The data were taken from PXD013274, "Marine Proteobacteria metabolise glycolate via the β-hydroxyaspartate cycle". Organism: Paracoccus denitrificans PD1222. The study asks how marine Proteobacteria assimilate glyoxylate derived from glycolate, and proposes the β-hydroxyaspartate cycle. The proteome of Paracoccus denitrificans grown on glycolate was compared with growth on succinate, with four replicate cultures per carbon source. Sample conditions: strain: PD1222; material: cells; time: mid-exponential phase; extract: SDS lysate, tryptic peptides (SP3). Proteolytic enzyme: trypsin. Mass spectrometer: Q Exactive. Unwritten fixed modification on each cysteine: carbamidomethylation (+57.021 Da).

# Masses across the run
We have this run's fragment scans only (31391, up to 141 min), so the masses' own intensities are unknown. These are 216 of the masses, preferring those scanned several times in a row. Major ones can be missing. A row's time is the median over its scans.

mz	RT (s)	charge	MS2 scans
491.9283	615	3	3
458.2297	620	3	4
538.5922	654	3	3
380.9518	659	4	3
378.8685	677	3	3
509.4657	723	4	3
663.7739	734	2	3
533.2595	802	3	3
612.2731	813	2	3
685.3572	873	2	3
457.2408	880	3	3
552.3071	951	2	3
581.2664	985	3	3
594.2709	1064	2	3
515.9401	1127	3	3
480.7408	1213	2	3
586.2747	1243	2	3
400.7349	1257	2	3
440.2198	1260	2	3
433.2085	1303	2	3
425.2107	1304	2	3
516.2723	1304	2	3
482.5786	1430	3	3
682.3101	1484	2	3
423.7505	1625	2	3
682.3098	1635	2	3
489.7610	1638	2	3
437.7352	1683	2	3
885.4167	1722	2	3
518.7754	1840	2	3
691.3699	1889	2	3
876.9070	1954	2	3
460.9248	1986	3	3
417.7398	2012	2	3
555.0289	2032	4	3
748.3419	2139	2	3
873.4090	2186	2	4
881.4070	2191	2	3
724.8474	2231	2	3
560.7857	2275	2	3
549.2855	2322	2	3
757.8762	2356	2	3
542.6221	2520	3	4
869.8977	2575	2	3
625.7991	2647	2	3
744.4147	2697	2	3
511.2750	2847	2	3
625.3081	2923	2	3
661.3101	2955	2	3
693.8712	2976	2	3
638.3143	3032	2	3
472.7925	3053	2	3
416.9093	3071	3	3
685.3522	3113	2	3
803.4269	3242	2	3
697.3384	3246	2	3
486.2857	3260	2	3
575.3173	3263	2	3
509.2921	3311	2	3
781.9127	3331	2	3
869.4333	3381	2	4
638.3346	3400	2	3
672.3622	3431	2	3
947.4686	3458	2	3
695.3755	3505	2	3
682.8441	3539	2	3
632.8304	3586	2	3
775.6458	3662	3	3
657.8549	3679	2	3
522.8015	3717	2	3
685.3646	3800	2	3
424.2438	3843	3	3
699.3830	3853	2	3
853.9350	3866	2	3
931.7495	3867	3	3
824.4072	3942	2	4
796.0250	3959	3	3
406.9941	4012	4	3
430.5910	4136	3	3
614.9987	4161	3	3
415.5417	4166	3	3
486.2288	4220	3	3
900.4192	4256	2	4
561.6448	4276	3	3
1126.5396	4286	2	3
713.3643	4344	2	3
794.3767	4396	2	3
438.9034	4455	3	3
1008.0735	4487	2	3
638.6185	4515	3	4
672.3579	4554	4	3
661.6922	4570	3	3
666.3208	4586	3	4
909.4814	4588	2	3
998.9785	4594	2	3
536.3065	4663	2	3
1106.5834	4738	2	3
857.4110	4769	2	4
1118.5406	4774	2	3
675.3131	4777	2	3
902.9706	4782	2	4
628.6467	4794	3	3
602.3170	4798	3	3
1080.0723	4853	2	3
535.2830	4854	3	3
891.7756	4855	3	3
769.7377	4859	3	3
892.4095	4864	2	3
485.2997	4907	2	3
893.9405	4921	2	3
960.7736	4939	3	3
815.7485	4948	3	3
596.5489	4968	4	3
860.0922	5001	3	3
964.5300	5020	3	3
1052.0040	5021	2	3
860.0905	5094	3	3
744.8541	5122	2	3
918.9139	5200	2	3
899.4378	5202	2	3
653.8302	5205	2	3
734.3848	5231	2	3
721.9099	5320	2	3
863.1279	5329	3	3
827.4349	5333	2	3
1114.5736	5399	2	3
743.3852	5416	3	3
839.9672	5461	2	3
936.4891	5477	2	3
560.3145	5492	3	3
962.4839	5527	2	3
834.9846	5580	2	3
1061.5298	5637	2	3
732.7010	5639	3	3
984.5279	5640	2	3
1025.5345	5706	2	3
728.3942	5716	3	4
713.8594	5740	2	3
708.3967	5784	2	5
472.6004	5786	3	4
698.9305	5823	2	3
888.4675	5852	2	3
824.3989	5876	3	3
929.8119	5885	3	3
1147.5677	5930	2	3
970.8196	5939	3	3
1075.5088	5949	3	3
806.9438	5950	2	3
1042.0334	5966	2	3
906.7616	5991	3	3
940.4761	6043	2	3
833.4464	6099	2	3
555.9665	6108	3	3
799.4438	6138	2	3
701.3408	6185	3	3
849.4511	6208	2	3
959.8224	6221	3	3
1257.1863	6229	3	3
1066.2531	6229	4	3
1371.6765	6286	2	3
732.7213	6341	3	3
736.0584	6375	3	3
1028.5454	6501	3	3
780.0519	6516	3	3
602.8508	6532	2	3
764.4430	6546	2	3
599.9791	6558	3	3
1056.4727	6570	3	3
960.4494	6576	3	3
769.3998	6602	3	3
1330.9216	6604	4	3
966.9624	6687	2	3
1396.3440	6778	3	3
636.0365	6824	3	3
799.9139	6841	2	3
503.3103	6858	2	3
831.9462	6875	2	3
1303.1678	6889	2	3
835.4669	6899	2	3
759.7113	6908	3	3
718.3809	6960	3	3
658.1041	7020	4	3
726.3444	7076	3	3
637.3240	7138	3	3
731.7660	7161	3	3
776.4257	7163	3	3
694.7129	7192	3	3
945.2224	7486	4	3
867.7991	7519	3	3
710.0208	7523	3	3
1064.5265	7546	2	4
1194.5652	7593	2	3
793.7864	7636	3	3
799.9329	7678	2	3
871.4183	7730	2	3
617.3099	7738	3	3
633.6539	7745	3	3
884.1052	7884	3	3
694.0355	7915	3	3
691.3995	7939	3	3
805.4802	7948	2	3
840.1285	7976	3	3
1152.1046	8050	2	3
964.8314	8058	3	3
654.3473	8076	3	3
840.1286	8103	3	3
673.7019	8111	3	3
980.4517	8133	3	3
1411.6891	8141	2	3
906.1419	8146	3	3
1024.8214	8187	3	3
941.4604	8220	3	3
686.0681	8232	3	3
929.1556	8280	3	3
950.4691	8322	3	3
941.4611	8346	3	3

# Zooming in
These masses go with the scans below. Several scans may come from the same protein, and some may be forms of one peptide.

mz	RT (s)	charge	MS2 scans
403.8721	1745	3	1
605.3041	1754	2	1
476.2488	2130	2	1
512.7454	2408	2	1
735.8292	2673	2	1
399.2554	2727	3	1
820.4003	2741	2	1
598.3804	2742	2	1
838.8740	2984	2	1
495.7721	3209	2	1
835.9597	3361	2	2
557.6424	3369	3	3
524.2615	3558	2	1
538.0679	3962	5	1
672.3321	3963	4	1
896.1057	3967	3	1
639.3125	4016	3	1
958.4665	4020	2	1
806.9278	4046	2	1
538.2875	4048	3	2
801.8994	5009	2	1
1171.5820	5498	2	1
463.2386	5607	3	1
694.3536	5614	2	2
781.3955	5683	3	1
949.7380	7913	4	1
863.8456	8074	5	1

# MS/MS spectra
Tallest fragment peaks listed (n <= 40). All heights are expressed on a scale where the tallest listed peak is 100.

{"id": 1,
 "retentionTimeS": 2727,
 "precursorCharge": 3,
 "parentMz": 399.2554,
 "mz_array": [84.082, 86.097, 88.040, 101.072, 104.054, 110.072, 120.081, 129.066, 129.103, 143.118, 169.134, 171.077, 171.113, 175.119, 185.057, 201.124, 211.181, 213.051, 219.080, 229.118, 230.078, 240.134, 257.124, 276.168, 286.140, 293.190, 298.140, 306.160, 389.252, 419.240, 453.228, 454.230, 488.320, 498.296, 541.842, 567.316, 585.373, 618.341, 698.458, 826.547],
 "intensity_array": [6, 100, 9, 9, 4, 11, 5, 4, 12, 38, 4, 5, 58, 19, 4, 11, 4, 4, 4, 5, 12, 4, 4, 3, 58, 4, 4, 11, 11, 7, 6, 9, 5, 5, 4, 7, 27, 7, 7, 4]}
Rank 1: LGAQKLPVLTR (confidence 99%)
Source protein: Large ribosomal subunit protein uL16 (rplP, A1B034)
Matched peaks: immonium K-NH3 (84.082) | immonium L/I (86.097) | immonium Q (101.072) | int GA (129.066) | a2 (143.118) | b2 (171.113) | y1 (175.119) | int GAQ (257.124) | y2 (276.168) | y5 2+ (293.190) | y3 (389.252) | y4 (488.320) | y10 2+ (541.842) | y5 (585.373) | y6 (698.458) | y7 (826.547)

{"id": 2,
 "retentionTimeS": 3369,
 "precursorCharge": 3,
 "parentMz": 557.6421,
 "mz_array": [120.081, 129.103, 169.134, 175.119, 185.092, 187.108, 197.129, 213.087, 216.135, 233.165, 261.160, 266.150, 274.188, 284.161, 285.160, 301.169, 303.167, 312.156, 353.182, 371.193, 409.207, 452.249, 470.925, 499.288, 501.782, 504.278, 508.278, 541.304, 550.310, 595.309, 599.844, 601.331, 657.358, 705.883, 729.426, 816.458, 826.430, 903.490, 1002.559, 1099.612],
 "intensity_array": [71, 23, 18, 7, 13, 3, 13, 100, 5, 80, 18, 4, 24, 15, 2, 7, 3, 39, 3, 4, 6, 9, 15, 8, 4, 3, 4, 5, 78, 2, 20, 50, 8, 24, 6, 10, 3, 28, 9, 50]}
Rank 1: IFPDVPVSSKPTEVR (confidence 99%)
Source protein: Large ribosomal subunit protein uL16 (rplP, A1B034)
Matched peaks: immonium F (120.081) | int VP-CO (169.134) | y1 (175.119) | int PD-CO (185.092) | int VS (187.108) | int VP (197.129) | int PD (213.087) | int SK (216.135) | a2 (233.165) | b2 (261.160) | int PVS-H2O (266.150) | y2 (274.188) | int PVS (284.161) | y5 2+ (301.169) | int SSK (303.167) | int PDV (312.156) | int PVSS (371.193) | int PDVP (409.207) | y8 2+ (452.249) | y13 3+ (470.925) | int PVSSK (499.288) | y9 2+ (501.782) | y4 (504.278) | int PDVPV (508.278) | y10-H2O 2+ (541.304) | y10 2+ (550.310) | int PDVPVS (595.309) | y11 2+ (599.844) | y5 (601.331) | y12 2+ (657.358) | y13 2+ (705.883) | y6 (729.426) | y7 (816.458) | y8 (903.490) | y9 (1002.559) | y10 (1099.612)

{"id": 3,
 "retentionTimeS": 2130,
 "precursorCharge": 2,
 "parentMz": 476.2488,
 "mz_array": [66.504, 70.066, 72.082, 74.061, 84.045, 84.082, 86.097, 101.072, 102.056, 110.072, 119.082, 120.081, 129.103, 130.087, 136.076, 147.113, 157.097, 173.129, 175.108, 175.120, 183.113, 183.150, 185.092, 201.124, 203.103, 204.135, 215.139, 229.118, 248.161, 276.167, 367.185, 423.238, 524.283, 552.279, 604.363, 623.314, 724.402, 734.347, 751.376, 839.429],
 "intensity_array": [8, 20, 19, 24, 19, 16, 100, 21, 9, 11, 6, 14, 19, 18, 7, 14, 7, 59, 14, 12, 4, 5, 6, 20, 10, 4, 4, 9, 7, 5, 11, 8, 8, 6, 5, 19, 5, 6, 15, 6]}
Rank 1: SLQAEFTR (confidence 99%)
Source protein: Regulatory protein, IclR (Pden_3050, A1B6I7)
Matched peaks: immonium T (74.061) | immonium E-H2O (84.045) | immonium L/I (86.097) | immonium Q (101.072) | immonium E (102.056) | immonium F (120.081) | a2 (173.129) | y1 (175.120) | b2-H2O (183.113) | b2 (201.124) | y2 (276.167) | y6-H2O 2+ (367.185) | y3 (423.238) | y4 (552.279) | y5 (623.314) | y6-NH3 (734.347) | y6 (751.376)

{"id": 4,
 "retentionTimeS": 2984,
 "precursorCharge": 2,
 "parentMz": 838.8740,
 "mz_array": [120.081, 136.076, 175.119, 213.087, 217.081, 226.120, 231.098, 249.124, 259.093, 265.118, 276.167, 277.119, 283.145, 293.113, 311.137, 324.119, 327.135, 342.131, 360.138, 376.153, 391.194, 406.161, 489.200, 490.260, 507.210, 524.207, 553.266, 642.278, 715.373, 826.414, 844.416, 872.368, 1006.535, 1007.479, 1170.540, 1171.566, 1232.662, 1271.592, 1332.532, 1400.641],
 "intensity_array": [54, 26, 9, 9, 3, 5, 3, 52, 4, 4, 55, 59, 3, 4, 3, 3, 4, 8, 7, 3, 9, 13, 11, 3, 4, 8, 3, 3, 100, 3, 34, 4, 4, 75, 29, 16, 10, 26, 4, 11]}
Rank 1: FEETYYEPQVDTR (confidence 99%)
Source protein: Uncharacterized protein (Pden_3743, A1B8G6)
Matched peaks: immonium F (120.081) | immonium Y (136.076) | y1 (175.119) | int ET-H2O (213.087) | int DT (217.081) | int PQ (226.120) | int ET (231.098) | a2 (249.124) | int EE (259.093) | int TY (265.118) | y2 (276.167) | b2 (277.119) | int YE (293.113) | int YY (327.135) | int EET-H2O (342.131) | int EET (360.138) | y3 (391.194) | b3 (406.161) | b4-H2O (489.200) | y4 (490.260) | b4 (507.210) | y6 (715.373) | y7 (844.416) | y8 (1007.479) | y9 (1170.540) | y10 (1271.592) | y11 (1400.641)

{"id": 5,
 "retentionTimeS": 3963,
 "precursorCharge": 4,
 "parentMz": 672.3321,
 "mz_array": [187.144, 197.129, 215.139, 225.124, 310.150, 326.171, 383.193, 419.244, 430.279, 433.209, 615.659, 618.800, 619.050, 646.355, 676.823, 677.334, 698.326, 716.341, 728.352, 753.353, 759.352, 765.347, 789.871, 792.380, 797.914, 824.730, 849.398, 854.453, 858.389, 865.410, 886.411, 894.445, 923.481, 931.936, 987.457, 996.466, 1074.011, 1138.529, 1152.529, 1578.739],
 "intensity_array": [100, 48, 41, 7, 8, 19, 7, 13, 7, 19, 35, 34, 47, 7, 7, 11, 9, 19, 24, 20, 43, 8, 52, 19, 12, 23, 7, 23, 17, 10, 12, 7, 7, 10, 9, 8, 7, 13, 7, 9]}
Rank 1: TLPVEGVQFHPESIASEHGHDMIR (confidence 99%)
Source protein: Anthranilate synthase, component II (Pden_2136, A1B3Y4)
Matched peaks: a2 (187.144) | b2-H2O (197.129) | b2 (215.139) | int PVE (326.171) | int PVEG (383.193) | y3 (419.244) | y7 2+ (433.209) | y22 4+ (618.800) | y22 4+ 13C (619.050) | y12 2+ (676.823) | y19 3+ (716.341) | y6 (728.352) | y20 3+ (759.352) | y14 2+ (789.871) | y21 3+ (792.380) | y22 3+ (824.730) | y15-H2O 2+ (849.398) | y7 (865.410) | y16 2+ (931.936) | y17-NH3 2+ (987.457) | y19 2+ (1074.011) | y20 2+ (1138.529) | y10 (1152.529) | y14 (1578.739)

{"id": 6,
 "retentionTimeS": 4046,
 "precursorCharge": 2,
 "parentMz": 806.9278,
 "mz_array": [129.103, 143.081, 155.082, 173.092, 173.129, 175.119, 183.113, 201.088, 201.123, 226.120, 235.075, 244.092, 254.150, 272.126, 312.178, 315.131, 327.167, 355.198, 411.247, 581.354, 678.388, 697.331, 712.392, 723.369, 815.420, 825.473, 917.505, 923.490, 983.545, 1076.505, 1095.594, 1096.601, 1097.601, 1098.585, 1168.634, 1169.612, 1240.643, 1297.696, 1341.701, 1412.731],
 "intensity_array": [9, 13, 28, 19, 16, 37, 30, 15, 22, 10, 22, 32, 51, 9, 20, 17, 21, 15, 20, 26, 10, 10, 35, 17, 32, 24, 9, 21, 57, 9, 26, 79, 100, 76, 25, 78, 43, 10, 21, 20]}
Rank 1: VTATAADGTIMGLVHR (confidence 99%)
Source protein: Anthranilate synthase, component II (Pden_2136, A1B3Y4)
Matched peaks: int AA (143.081) | int TA-H2O (155.082) | int TA (173.092) | a2 (173.129) | y1 (175.119) | b2-H2O (183.113) | b2 (201.123) | int ADG (244.092) | b3-H2O (254.150) | y2 (312.178) | int AADG (315.131) | b4-H2O (355.198) | y3 (411.247) | y5 (581.354) | y6 (712.392) | y7 (825.473) | y9 (983.545) | y10 (1098.585) | y11 (1169.612) | y12 (1240.643) | y13 (1341.701) | y14 (1412.731)

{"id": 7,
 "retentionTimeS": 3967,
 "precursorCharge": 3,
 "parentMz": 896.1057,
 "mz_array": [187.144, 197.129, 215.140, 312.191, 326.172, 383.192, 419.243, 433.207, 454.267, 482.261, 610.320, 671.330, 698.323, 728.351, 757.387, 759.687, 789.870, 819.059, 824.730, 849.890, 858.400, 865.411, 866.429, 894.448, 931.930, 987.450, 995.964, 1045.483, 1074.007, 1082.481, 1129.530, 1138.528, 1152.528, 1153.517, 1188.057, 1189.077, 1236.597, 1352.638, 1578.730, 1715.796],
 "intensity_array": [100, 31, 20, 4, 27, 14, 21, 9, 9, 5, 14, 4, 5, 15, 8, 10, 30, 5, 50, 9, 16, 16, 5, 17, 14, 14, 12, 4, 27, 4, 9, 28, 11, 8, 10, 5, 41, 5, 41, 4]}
Same neutral mass as scan 5, in a different charge state and at about the same time. The peaks in common include that scan's y7 2+, y10, y14, y14 2+, y16 2+, y19 2+, y20 2+ and y22 3+.
Rank 1: TLPVEGVQFHPESIASEHGHDMIR (confidence 99%)
Source protein: Anthranilate synthase, component II (Pden_2136, A1B3Y4)
Matched peaks: a2 (187.144) | b2-H2O (197.129) | b2 (215.140) | b3 (312.191) | int PVE (326.172) | int PVEG (383.192) | y3 (419.243) | y7 2+ (433.207) | int PVEGV (482.261) | int PVEGVQ (610.320) | y5 (671.330) | y6 (728.351) | y14 2+ (789.870) | y22 3+ (824.730) | y15-NH3 2+ (849.890) | y15 2+ (858.400) | y7 (865.411) | y16 2+ (931.930) | y17-NH3 2+ (987.450) | y17 2+ (995.964) | y19 2+ (1074.007) | y20-H2O 2+ (1129.530) | y20 2+ (1138.528) | y10 (1152.528) | y21 2+ (1188.057) | y22 2+ (1236.597) | y12 (1352.638) | y14 (1578.730) | y15 (1715.796)

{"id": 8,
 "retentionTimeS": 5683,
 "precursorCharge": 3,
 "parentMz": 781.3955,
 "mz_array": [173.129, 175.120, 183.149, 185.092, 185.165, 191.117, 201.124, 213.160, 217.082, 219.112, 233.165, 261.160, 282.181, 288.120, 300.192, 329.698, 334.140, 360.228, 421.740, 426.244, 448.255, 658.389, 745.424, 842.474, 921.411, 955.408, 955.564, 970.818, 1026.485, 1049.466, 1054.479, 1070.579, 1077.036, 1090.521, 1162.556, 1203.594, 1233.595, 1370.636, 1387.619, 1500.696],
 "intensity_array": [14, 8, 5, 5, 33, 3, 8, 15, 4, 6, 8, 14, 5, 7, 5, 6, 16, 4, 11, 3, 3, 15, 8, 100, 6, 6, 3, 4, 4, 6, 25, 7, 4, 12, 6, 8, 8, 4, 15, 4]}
Rank 1: TDAISHDGTGVFADLPSPLTATR (confidence 99%)
Source protein: Anthranilate synthase, component II (Pden_2136, A1B3Y4)
Matched peaks: int IS-CO (173.129) | y1 (175.120) | int PS (185.092) | int FA-CO (191.117) | int IS (201.124) | b2 (217.082) | int FA (219.112) | b3 (288.120) | y6 2+ (329.698) | int FAD (334.140) | y8 2+ (421.740) | y4 (448.255) | y6 (658.389) | y7 (745.424) | y8 (842.474) | b10 (955.408) | y9 (955.564) | a11 (1026.485) | b11 (1054.479) | y10 (1070.579) | b14 (1387.619) | b15 (1500.696)
Probable second peptide in the scan: VISIEGQEIHIQGLSFHALQCDEAGTIR/4 at m/z 781.15, with b2 (213.160) | b3 (300.192) | y8 (921.411) | y9 (1049.466) | y10 (1162.556) | y11 (1233.595)

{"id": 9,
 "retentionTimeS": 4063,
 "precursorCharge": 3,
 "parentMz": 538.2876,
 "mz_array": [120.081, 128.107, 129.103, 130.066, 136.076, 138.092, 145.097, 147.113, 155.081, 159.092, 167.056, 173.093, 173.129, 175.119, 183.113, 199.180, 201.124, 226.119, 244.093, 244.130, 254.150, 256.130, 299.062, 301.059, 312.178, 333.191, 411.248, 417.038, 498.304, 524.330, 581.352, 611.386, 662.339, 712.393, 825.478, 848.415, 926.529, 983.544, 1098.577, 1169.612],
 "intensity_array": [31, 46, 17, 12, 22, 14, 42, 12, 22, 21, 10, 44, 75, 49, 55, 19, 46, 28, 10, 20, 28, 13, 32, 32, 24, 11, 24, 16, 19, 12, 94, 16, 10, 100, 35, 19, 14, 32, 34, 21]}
Same neutral mass as scan 6, at another charge and at about the same time. The peaks in common include that scan's y2, y3, y5, y6, y7, y9, y10 and y11.
Rank 1: VTATAADGTIMGLVHR (confidence 99%)
Source protein: Anthranilate synthase, component II (Pden_2136, A1B3Y4)
Matched peaks: int TA-CO (145.097) | int TA-H2O (155.081) | int TA (173.093) | a2 (173.129) | y1 (175.119) | b2-H2O (183.113) | b2 (201.124) | int ATA-H2O (226.119) | int ADG (244.093) | int ATA (244.130) | b3-H2O (254.150) | y2 (312.178) | y3 (411.248) | y4 (524.330) | y5 (581.352) | y6 (712.393) | y7 (825.478) | y8 (926.529) | y9 (983.544) | y10 (1098.577) | y11 (1169.612)

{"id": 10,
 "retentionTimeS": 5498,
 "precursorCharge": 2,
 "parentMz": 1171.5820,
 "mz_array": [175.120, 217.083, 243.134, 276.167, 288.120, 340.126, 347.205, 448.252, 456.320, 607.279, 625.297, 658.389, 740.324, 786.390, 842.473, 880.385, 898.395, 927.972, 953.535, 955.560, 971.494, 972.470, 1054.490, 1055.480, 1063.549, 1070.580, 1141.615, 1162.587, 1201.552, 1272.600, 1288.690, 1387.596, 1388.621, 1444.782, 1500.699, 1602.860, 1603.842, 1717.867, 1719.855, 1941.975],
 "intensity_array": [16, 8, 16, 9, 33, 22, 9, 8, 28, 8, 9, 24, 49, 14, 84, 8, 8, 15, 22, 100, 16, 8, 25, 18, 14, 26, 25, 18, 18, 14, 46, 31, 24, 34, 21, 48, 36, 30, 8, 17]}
Same neutral mass as scan 8, in a different charge state, but 3 min earlier. The peaks in common include scan 8's b11, b15, y1, y4, y6, y8, y9 and y10.
Rank 1: TDAISHDGTGVFADLPSPLTATR (confidence 99%)
Source protein: Anthranilate synthase, component II (Pden_2136, A1B3Y4)
Matched peaks: y1 (175.120) | b2 (217.083) | y2 (276.167) | b3 (288.120) | int SHD (340.126) | y3 (347.205) | y4 (448.252) | b6-H2O (607.279) | b6 (625.297) | y6 (658.389) | b7 (740.324) | y8 (842.473) | b9-H2O (880.385) | b9 (898.395) | y18 2+ (927.972) | y9 (955.560) | y19 2+ (971.494) | b11 (1054.490) | y21 2+ (1063.549) | y10 (1070.580) | y11 (1141.615) | precursor-H2O 2+ (1162.587) | b12 (1201.552) | b13 (1272.600) | y12 (1288.690) | y14 (1444.782) | b15 (1500.699) | y16 (1602.860) | y17 (1717.867) | y19 (1941.975)

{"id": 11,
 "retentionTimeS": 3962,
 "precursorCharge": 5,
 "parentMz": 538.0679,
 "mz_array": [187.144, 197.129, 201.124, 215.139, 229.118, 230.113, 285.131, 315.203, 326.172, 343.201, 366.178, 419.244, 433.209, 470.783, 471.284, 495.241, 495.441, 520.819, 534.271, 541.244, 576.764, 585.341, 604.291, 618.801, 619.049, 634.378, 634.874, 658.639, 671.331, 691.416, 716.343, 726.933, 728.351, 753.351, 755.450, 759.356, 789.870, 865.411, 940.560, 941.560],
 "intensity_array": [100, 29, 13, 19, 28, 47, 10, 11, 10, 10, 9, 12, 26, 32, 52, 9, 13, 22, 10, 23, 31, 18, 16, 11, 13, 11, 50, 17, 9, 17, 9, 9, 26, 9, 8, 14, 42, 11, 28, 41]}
The same neutral mass as scan 5, in a different charge state and at about the same time. Shared peaks include that scan's b2, y3, y6, y7, y7 2+, y14 2+, y19 3+ and y20 3+.
Rank 1: TLPVEGVQFHPESIASEHGHDMIR (confidence 90%)
Source protein: Anthranilate synthase, component II (Pden_2136, A1B3Y4)
Matched peaks: a2 (187.144) | b2-H2O (197.129) | int SI (201.124) | b2 (215.139) | int VE (229.118) | int PVE (326.172) | y3 (419.244) | y7 2+ (433.209) | y22 5+ (495.241) | y22 5+ 13C (495.441) | y4 (534.271) | y9 2+ (541.244) | y10 2+ (576.764) | y5 (671.331) | y19 3+ (716.343) | y6 (728.351) | y20 3+ (759.356) | y14 2+ (789.870) | y7 (865.411)

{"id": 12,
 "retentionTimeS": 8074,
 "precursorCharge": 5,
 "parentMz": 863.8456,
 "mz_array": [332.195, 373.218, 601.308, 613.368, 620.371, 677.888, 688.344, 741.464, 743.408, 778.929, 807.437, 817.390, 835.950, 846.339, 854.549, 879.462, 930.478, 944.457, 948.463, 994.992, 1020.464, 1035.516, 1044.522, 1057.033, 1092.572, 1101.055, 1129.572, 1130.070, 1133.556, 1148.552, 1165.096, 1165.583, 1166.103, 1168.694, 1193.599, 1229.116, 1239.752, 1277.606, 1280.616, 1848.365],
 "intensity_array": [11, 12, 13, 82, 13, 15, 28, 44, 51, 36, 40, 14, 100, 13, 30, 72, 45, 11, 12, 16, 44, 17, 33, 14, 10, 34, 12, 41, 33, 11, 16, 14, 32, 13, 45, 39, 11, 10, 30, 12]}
Rank 1: ELEDHPDAILFIDEIHTVIGAGATSGGAMDASNLLKPALAGGK (confidence 90%)
Matched peaks: y4 (332.195) | y7 (613.368) | y13 2+ (620.371) | y14 2+ (677.888) | b12-H2O 2+ (688.344) | y8 (741.464) | y15 2+ (743.408) | y16 2+ (778.929) | y17 2+ (807.437) | y18 2+ (835.950) | y9 (854.549) | y19 2+ (879.462) | b16 2+ (944.457) | b17 2+ (994.992) | b9 (1020.464) | b18-H2O 2+ (1035.516) | b18 2+ (1044.522) | b19 2+ (1101.055) | b20 2+ (1129.572) | b10 (1133.556) | b21 2+ (1165.096) | y12 (1168.694) | b22 2+ (1193.599) | b23 2+ (1229.116) | y13 (1239.752) | b11 (1280.616)

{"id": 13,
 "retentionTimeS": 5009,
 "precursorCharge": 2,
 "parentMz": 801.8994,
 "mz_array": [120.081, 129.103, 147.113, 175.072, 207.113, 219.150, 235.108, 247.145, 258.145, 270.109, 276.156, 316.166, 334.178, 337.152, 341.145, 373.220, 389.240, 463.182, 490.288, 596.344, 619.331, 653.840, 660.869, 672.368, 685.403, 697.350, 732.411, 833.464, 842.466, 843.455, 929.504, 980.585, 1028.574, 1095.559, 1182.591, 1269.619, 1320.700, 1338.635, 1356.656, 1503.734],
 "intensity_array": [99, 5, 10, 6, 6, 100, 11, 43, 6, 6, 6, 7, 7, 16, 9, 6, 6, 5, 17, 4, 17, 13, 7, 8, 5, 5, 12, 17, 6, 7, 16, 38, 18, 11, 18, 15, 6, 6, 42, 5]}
Rank 1: VFSSSDFTIETLEK (confidence 99%)
Source protein: Uncharacterized protein (Pden_3743, A1B8G6)
Matched peaks: immonium F (120.081) | y1-H2O (129.103) | y1 (147.113) | int SS (175.072) | int FS-CO (207.113) | a2 (219.150) | int FS (235.108) | b2 (247.145) | y2-H2O (258.145) | y2 (276.156) | b3-H2O (316.166) | b3 (334.178) | y3 (389.240) | y4 (490.288) | y5 (619.331) | y6 (732.411) | y7 (833.464) | y9 (1095.559) | y10 (1182.591) | y11 (1269.619) | y12-H2O (1338.635) | y12 (1356.656) | y13 (1503.734)

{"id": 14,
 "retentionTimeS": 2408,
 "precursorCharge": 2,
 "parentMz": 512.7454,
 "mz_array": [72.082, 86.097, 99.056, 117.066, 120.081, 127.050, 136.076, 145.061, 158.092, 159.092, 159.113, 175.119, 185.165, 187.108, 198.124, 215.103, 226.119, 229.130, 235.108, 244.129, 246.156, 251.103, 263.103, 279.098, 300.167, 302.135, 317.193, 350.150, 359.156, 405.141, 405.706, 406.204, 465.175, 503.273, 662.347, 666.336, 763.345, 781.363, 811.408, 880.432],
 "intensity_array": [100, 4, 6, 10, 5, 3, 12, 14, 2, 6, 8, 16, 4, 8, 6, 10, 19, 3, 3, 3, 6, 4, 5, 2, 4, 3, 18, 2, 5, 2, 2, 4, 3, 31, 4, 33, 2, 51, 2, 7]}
Rank 1: GSVDYWAAR (confidence 99%)
Source protein: Large ribosomal subunit protein uL16 (rplP, A1B034)
Matched peaks: immonium V (72.082) | a2 (117.066) | b2-H2O (127.050) | immonium Y (136.076) | b2 (145.061) | y1-NH3 (158.092) | immonium W (159.092) | int SV-CO (159.113) | y1 (175.119) | int SV (187.108) | int VD (215.103) | b3-H2O (226.119) | y2-NH3 (229.130) | b3 (244.129) | y2 (246.156) | int DY-CO (251.103) | int DY (279.098) | y3-NH3 (300.167) | int SVD (302.135) | y3 (317.193) | int YW (350.150) | b4 (359.156) | int DYW (465.175) | y4 (503.273) | y5 (666.336) | y6-H2O (763.345) | y6 (781.363) | y7 (880.432)

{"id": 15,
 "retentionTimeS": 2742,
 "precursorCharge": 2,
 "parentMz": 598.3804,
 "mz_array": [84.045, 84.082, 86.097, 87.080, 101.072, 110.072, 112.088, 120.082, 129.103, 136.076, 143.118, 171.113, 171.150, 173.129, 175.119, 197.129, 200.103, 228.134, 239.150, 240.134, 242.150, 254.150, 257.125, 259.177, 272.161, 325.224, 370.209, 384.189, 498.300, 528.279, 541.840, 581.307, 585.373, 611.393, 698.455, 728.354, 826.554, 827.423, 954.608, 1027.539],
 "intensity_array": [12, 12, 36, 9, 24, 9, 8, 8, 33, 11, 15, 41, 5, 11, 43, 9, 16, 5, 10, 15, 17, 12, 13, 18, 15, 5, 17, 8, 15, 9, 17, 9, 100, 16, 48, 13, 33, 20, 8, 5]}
Same neutral mass as scan 1, at another charge and at about the same time. Shared peaks include scan 1's b2, y1, y5, y6, y7 and y10 2+.
Rank 1: LGAQKLPVLTR (confidence 99%)
Source protein: Large ribosomal subunit protein uL16 (rplP, A1B034)
Matched peaks: immonium Q-NH3 (84.045) | immonium K-NH3 (84.082) | immonium L/I (86.097) | immonium Q (101.072) | immonium R-NH3 (112.088) | a2 (143.118) | b2 (171.113) | y1 (175.119) | int PV (197.129) | int AQ (200.103) | b3 (242.150) | int GAQ (257.125) | b4 (370.209) | b5 (498.300) | y10 2+ (541.840) | y5 (585.373) | b6 (611.393) | y6 (698.455) | y7 (826.554) | y8 (954.608)

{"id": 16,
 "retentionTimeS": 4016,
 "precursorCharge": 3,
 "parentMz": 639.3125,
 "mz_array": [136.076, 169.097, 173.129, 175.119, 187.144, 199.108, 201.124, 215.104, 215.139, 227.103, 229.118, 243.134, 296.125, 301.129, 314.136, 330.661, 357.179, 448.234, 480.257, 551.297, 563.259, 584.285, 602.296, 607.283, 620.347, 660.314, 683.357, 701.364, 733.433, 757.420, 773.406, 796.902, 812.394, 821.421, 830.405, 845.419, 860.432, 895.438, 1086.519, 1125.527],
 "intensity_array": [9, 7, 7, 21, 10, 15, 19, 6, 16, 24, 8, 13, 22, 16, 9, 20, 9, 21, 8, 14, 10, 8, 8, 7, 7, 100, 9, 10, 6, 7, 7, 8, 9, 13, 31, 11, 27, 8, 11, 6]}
Rank 1: YHSLTVEPESLPDCLR (confidence 99%)
Source protein: Anthranilate synthase, component II (Pden_2136, A1B3Y4)
Matched peaks: immonium Y (136.076) | int SL-CO (173.129) | y1 (175.119) | int LT-CO (187.144) | int EP-CO (199.108) | int SL (201.124) | int LT (215.139) | int EP (227.103) | int VE (229.118) | int PES-H2O (296.125) | b2 (301.129) | int PES (314.136) | y5 2+ (330.661) | y3 (448.234) | y4 (563.259) | b5-H2O (584.285) | b5 (602.296) | y5 (660.314) | b6-H2O (683.357) | b6 (701.364) | y6 (773.406) | b7-H2O (812.394) | b7 (830.405) | y7 (860.432) | y9 (1086.519) | b10-H2O (1125.527)

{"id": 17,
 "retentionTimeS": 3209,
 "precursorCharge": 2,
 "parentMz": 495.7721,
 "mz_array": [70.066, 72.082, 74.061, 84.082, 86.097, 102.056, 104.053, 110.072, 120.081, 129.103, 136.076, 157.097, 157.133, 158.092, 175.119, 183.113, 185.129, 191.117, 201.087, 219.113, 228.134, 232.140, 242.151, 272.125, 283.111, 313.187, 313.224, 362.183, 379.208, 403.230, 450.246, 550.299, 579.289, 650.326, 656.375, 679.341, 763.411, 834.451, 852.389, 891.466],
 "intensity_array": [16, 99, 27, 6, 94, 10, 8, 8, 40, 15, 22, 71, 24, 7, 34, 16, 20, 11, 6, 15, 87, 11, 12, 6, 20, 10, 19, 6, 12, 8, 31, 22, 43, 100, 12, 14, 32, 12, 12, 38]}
Rank 1: VGALAEAFGR (confidence 99%)
Source protein: Regulatory protein, IclR (Pden_3050, A1B6I7)
Matched peaks: immonium V (72.082) | immonium L/I (86.097) | immonium E (102.056) | immonium F (120.081) | a2 (129.103) | b2 (157.097) | int AL-CO (157.133) | y1-NH3 (158.092) | y1 (175.119) | int AL (185.129) | int AF-CO (191.117) | int AE (201.087) | int AF (219.113) | b3 (228.134) | y2 (232.140) | int GAL (242.151) | int AEA (272.125) | int GALA (313.187) | y3-NH3 (362.183) | y3 (379.208) | y4 (450.246) | y5 (579.289) | y6 (650.326) | y7 (763.411) | y8 (834.451) | y9 (891.466)

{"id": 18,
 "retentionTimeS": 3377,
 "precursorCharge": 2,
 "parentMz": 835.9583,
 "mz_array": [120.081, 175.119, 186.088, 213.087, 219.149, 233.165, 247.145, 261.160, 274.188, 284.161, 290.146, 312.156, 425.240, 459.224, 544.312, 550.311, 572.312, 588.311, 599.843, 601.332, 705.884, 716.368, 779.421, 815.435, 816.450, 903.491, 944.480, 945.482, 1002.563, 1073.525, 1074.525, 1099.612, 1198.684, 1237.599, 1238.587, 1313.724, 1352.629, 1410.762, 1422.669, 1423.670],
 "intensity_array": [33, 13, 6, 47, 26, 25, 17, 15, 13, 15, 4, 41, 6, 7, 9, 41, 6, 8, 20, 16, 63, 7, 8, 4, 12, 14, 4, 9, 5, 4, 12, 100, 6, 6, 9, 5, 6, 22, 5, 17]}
Same neutral mass as scan 2, in a different charge state and at about the same time. Recurring here: that scan's y2, y5, y8, y9, y10, y10 2+, y11 2+ and y13 2+.
Rank 1: IFPDVPVSSKPTEVR (confidence 99%)
Source protein: Large ribosomal subunit protein uL16 (rplP, A1B034)
Matched peaks: immonium F (120.081) | y1 (175.119) | int PD (213.087) | a2 (233.165) | b2 (261.160) | y2 (274.188) | int PVS (284.161) | int PDV (312.156) | int FPDV (459.224) | a5 (544.312) | y10 2+ (550.311) | b5 (572.312) | y11 2+ (599.843) | y5 (601.332) | y13 2+ (705.884) | y14 2+ (779.421) | y8 (903.491) | y9 (1002.563) | y10 (1099.612) | y11 (1198.684) | y13 (1410.762)
Probable second peptide in the scan: FVANYEEVQGQIDR/2 at m/z 834.41, with b2 (247.145) | y2 (290.146) | y5 (588.311) | y6 (716.368) | y7 (815.435) | y8 (944.480) | y9 (1073.525)

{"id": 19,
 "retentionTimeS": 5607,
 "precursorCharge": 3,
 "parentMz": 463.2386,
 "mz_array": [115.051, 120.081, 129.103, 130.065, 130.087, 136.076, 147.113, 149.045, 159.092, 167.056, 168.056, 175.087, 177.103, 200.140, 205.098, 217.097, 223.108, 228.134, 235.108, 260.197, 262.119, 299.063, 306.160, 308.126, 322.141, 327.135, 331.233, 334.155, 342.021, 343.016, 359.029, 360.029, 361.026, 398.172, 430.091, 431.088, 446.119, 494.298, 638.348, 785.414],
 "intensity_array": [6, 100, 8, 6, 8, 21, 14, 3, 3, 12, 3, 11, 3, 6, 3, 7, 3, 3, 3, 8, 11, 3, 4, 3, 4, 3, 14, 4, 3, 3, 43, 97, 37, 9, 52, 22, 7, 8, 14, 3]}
Rank 1: GGFNLNFGSYALK (confidence 99%)
Source protein: Large ribosomal subunit protein uL16 (rplP, A1B034)
Matched peaks: b2 (115.051) | immonium F (120.081) | y1-H2O (129.103) | y1-NH3 (130.087) | immonium Y (136.076) | y1 (147.113) | y2 (260.197) | b3 (262.119) | int GSY (308.126) | int SYA (322.141) | y3 (331.233) | y4 (494.298) | y6 (638.348) | y7 (785.414)

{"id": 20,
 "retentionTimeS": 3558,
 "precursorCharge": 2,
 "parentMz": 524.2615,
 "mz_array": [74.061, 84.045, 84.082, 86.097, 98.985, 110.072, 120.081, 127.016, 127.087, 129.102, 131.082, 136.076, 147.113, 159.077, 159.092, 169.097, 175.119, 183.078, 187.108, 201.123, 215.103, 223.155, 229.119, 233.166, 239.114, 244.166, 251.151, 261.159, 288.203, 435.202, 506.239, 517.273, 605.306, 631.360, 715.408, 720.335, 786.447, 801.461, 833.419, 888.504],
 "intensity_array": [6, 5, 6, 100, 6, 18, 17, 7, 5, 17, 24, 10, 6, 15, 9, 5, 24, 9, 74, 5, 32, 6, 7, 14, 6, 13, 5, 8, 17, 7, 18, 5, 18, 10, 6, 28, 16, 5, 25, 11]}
Rank 1: DVLDVAMER (confidence 99%)
Source protein: Uncharacterized protein (Pden_3743, A1B8G6)
Matched peaks: immonium E-H2O (84.045) | immonium L/I (86.097) | y1 (175.119) | a2 (187.108) | int LD-CO (201.123) | b2 (215.103) | int LD (229.119) | y3 (435.202) | y4 (506.239) | y5 (605.306) | y6 (720.335) | y7 (833.419)

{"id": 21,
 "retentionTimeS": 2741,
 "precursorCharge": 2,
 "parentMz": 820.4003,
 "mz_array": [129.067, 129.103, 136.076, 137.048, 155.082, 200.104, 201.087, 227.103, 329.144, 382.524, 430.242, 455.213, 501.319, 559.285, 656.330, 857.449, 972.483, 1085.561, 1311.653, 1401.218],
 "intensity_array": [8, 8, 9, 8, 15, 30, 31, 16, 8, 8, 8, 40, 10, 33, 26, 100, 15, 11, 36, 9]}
Rank 1: GAAEPELDPGSDGAVVR (confidence 90%)
Source protein: Malate/L-lactate dehydrogenase (Pden_4866, A1BBN2)
Matched peaks: b2 (129.067) | int PG (155.082) | b3 (200.104) | int AE (201.087) | int EP (227.103) | b4 (329.144) | int PELD (455.213) | y5 (501.319) | y13 2+ (656.330) | y9 (857.449) | y10 (972.483) | y11 (1085.561) | y13 (1311.653)

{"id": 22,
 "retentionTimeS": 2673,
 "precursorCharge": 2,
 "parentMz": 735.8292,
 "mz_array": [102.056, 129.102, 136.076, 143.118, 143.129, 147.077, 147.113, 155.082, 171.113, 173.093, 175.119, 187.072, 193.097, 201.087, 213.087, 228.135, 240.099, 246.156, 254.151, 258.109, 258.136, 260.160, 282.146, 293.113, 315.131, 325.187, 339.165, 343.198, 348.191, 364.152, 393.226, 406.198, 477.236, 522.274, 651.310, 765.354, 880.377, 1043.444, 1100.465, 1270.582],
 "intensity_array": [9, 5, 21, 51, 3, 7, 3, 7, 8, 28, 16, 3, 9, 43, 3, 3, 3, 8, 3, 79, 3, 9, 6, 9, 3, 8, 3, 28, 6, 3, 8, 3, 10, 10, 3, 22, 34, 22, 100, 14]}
Rank 1: AEGIGYDNEEFAR (confidence 99%)
Source protein: Regulatory protein, IclR (Pden_3050, A1B6I7)
Matched peaks: immonium E (102.056) | immonium Y (136.076) | int GI-CO (143.118) | int GI (171.113) | a2 (173.093) | y1 (175.119) | int EG (187.072) | b2 (201.087) | int GIG (228.135) | b3-H2O (240.099) | y2 (246.156) | b3 (258.109) | y3 (393.226) | y5 (651.310) | y6 (765.354) | y7 (880.377) | y8 (1043.444) | y9 (1100.465) | y11 (1270.582)

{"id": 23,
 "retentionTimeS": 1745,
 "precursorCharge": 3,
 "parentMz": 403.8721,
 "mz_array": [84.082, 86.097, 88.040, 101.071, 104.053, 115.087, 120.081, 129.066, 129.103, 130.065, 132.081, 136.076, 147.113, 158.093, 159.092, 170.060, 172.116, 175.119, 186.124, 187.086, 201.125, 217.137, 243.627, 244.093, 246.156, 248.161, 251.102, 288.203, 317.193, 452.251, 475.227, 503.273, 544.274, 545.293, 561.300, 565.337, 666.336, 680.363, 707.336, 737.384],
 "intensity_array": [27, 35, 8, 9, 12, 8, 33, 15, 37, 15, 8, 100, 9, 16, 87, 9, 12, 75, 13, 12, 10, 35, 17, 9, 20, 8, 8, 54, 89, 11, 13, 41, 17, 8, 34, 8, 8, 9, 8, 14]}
Against scan 14, the neutral mass is about 185.12 Da heavier. Shared peaks include scan 14's y1, y2, y3, y4 and y5. Moved by the same mass: scan 14's b4 to 544.274 (b6 here).
Rank 1: GKGSVDYWAAR (confidence 99%)
Source protein: Large ribosomal subunit protein uL16 (rplP, A1B034)
Matched peaks: immonium K-NH3 (84.082) | immonium D (88.040) | immonium Y (136.076) | y1-NH3 (158.093) | immonium W (159.092) | y1 (175.119) | b2 (186.124) | y4-NH3 2+ (243.627) | y2 (246.156) | y3 (317.193) | y8-H2O 2+ (475.227) | y4 (503.273) | b6 (544.274) | y5 (666.336) | b7 (707.336)
Probable second peptide in the scan: AGDLGFTK/2 at m/z 404.71, with b2 (129.066) | y1 (147.113) | b3 (244.093) | y2 (248.161) | y4 (452.251) | y5 (565.337) | y6 (680.363) | y7 (737.384)

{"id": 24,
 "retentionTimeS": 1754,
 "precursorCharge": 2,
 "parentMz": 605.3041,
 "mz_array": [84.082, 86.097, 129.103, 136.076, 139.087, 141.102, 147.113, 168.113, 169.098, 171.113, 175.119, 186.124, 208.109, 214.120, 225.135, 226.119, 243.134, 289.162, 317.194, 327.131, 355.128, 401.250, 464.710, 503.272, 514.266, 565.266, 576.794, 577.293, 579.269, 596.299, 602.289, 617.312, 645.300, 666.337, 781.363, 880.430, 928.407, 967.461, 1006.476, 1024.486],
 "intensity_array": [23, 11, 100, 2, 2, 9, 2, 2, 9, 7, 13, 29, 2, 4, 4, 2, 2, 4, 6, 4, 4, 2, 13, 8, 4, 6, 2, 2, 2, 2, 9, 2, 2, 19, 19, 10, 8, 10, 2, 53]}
The same neutral mass as scan 23, in a different charge state and at about the same time. Recurring here: that scan's b2, y1, y3, y4 and y5.
Rank 1: GKGSVDYWAAR (confidence 99%)
Source protein: Large ribosomal subunit protein uL16 (rplP, A1B034)
Matched peaks: immonium K-NH3 (84.082) | immonium Y (136.076) | b2-H2O (168.113) | b2-NH3 (169.098) | y1 (175.119) | b2 (186.124) | b3-H2O (225.135) | b3-NH3 (226.119) | y3 (317.194) | y4 (503.272) | y10 2+ (576.794) | y10 2+ 13C (577.293) | precursor-H2O 2+ (596.299) | y5 (666.337) | y6 (781.363) | y7 (880.430) | y8 (967.461) | y9-H2O (1006.476) | y9 (1024.486)

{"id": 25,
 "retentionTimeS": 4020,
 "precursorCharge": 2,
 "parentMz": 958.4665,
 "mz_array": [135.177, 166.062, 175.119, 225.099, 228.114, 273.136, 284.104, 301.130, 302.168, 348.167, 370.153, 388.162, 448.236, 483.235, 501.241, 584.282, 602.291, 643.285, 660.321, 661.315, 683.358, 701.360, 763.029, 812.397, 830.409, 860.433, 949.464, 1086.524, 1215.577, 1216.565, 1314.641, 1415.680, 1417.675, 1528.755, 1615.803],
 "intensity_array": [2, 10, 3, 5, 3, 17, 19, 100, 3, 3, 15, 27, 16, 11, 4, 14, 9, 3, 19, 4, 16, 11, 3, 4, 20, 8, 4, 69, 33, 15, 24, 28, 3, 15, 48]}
The same neutral mass as scan 16, in a different charge state and at about the same time. Shared peaks include that scan's b5, b6, b7, y1, y3, y5, y7 and y9.
Rank 1: YHSLTVEPESLPDCLR (confidence 99%)
Source protein: Anthranilate synthase, component II (Pden_2136, A1B3Y4)
Matched peaks: y1 (175.119) | int HS (225.099) | a2 (273.136) | b2 (301.130) | b3-H2O (370.153) | b3 (388.162) | y3 (448.236) | b4-H2O (483.235) | b4 (501.241) | b5-H2O (584.282) | b5 (602.291) | y5-NH3 (643.285) | y5 (660.321) | b6-H2O (683.358) | b6 (701.360) | b7-H2O (812.397) | b7 (830.409) | y7 (860.433) | precursor-H2O 2+ (949.464) | y9 (1086.524) | y10 (1215.577) | y11 (1314.641) | y12 (1415.680) | y13 (1528.755) | y14 (1615.803)

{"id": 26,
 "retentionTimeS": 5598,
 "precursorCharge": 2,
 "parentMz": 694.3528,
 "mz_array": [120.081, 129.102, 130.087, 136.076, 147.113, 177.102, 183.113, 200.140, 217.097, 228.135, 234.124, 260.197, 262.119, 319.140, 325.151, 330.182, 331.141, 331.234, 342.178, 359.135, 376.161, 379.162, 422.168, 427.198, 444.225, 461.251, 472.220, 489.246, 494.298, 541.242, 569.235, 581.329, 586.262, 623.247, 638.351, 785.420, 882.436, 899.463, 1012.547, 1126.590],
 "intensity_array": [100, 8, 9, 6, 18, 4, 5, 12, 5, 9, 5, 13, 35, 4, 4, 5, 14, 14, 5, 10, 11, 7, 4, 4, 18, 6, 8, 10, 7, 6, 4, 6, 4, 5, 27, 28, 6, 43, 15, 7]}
Same neutral mass as scan 19, in a different charge state and at about the same time. Recurring here: that scan's b3, y1, y2, y3, y4, y6 and y7.
Rank 1: GGFNLNFGSYALK (confidence 99%)
Source protein: Large ribosomal subunit protein uL16 (rplP, A1B034)
Matched peaks: immonium F (120.081) | y1-H2O (129.102) | y1-NH3 (130.087) | immonium Y (136.076) | y1 (147.113) | int NL-CO (200.140) | int NL (228.135) | a3 (234.124) | y2 (260.197) | b3 (262.119) | int GFN (319.140) | y3 (331.234) | int NLN (342.178) | b4-NH3 (359.135) | b4 (376.161) | int GSYA (379.162) | a5 (461.251) | b5-NH3 (472.220) | b5 (489.246) | y4 (494.298) | y5 (581.329) | b6-NH3 (586.262) | y6 (638.351) | y7 (785.420) | y8-NH3 (882.436) | y8 (899.463) | y9 (1012.547) | y10 (1126.590)

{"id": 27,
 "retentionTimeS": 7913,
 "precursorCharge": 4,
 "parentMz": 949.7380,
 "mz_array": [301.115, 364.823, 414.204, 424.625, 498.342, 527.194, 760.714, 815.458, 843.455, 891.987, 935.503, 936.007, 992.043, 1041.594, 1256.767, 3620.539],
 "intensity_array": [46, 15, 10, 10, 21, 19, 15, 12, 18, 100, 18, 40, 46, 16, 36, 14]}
Rank 1: NDALSVDEALEMGAQGIVISPGPCDPAHAGIIVPLIR (confidence 90%)
Source protein: Anthranilate synthase, component II (Pden_2136, A1B3Y4)
Matched peaks: b3 (301.115) | b4 (414.204) | y4 (498.342) | int PGPCD (527.194) | y16 2+ (843.455) | y17 2+ (891.987) | y18 2+ (935.503) | y19 2+ (992.043) | y20 2+ (1041.594) | y12 (1256.767)

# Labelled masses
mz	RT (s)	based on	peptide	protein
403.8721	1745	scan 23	GKGSVDYWAAR	rplP
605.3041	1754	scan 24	GKGSVDYWAAR	rplP
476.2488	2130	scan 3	SLQAEFTR	Regulatory protein, IclR (A1B6I7)
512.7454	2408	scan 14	GSVDYWAAR	rplP
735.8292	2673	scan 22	AEGIGYDNEEFAR	Regulatory protein, IclR (A1B6I7)
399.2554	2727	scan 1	LGAQKLPVLTR	rplP
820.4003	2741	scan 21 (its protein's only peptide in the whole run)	GAAEPELDPGSDGAVVR	Malate/L-lactate dehydrogenase (A1BBN2) (rests on one peptide)
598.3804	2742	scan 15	LGAQKLPVLTR	rplP
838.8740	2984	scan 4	FEETYYEPQVDTR	Uncharacterized protein (A1B8G6)
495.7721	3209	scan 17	VGALAEAFGR	Regulatory protein, IclR (A1B6I7)
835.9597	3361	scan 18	IFPDVPVSSKPTEVR	rplP
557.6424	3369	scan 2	IFPDVPVSSKPTEVR	rplP
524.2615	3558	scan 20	DVLDVAMER	Uncharacterized protein (A1B8G6)
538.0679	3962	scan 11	TLPVEGVQFHPESIASEHGHDMIR	Anthranilate synthase, component II (A1B3Y4)
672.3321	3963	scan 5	TLPVEGVQFHPESIASEHGHDMIR	Anthranilate synthase, component II (A1B3Y4)
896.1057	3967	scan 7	TLPVEGVQFHPESIASEHGHDMIR	Anthranilate synthase, component II (A1B3Y4)
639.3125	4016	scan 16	YHSLTVEPESLPDCLR	Anthranilate synthase, component II (A1B3Y4)
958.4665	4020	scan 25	YHSLTVEPESLPDCLR	Anthranilate synthase, component II (A1B3Y4)
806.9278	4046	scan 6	VTATAADGTIMGLVHR	Anthranilate synthase, component II (A1B3Y4)
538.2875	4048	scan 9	VTATAADGTIMGLVHR	Anthranilate synthase, component II (A1B3Y4)
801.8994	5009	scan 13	VFSSSDFTIETLEK	Uncharacterized protein (A1B8G6)
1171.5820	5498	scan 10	TDAISHDGTGVFADLPSPLTATR	Anthranilate synthase, component II (A1B3Y4)
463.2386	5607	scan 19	GGFNLNFGSYALK	rplP
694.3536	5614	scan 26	GGFNLNFGSYALK	rplP
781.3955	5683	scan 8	TDAISHDGTGVFADLPSPLTATR	Anthranilate synthase, component II (A1B3Y4)
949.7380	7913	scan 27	NDALSVDEALEMGAQGIVISPGPCDPAHAGIIVPLIR	Anthranilate synthase, component II (A1B3Y4)
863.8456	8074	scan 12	ELEDHPDAILFIDEIHTVIGAGATSGGAMDASNLLKPALAGGK	-

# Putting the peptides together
- Scans 1, 2, 14, 15, 18, 19, 23, 24 and 26: 5 peptides of Large ribosomal subunit protein uL16 (rplP, A1B034). These scans cover residues 23-35, 68-82, 86-96 and 120-130 of its 137 residues.
- Scans 3, 17 and 22: 3 peptides of Regulatory protein, IclR (Pden_3050, A1B6I7). These scans cover residues 76-85, 184-191 and 194-206 of its 251 residues.
- Scans 4, 13 and 20: 3 peptides of Uncharacterized protein (Pden_3743, A1B8G6). These scans cover residues 59-72 and 138-159 of its 195 residues.
- Scans 5, 6, 7, 8, 9, 10, 11, 16, 25 and 27: 5 peptides of Anthranilate synthase, component II (Pden_2136, A1B3Y4). These scans cover residues 31-67 and 105-183 of its 196 residues.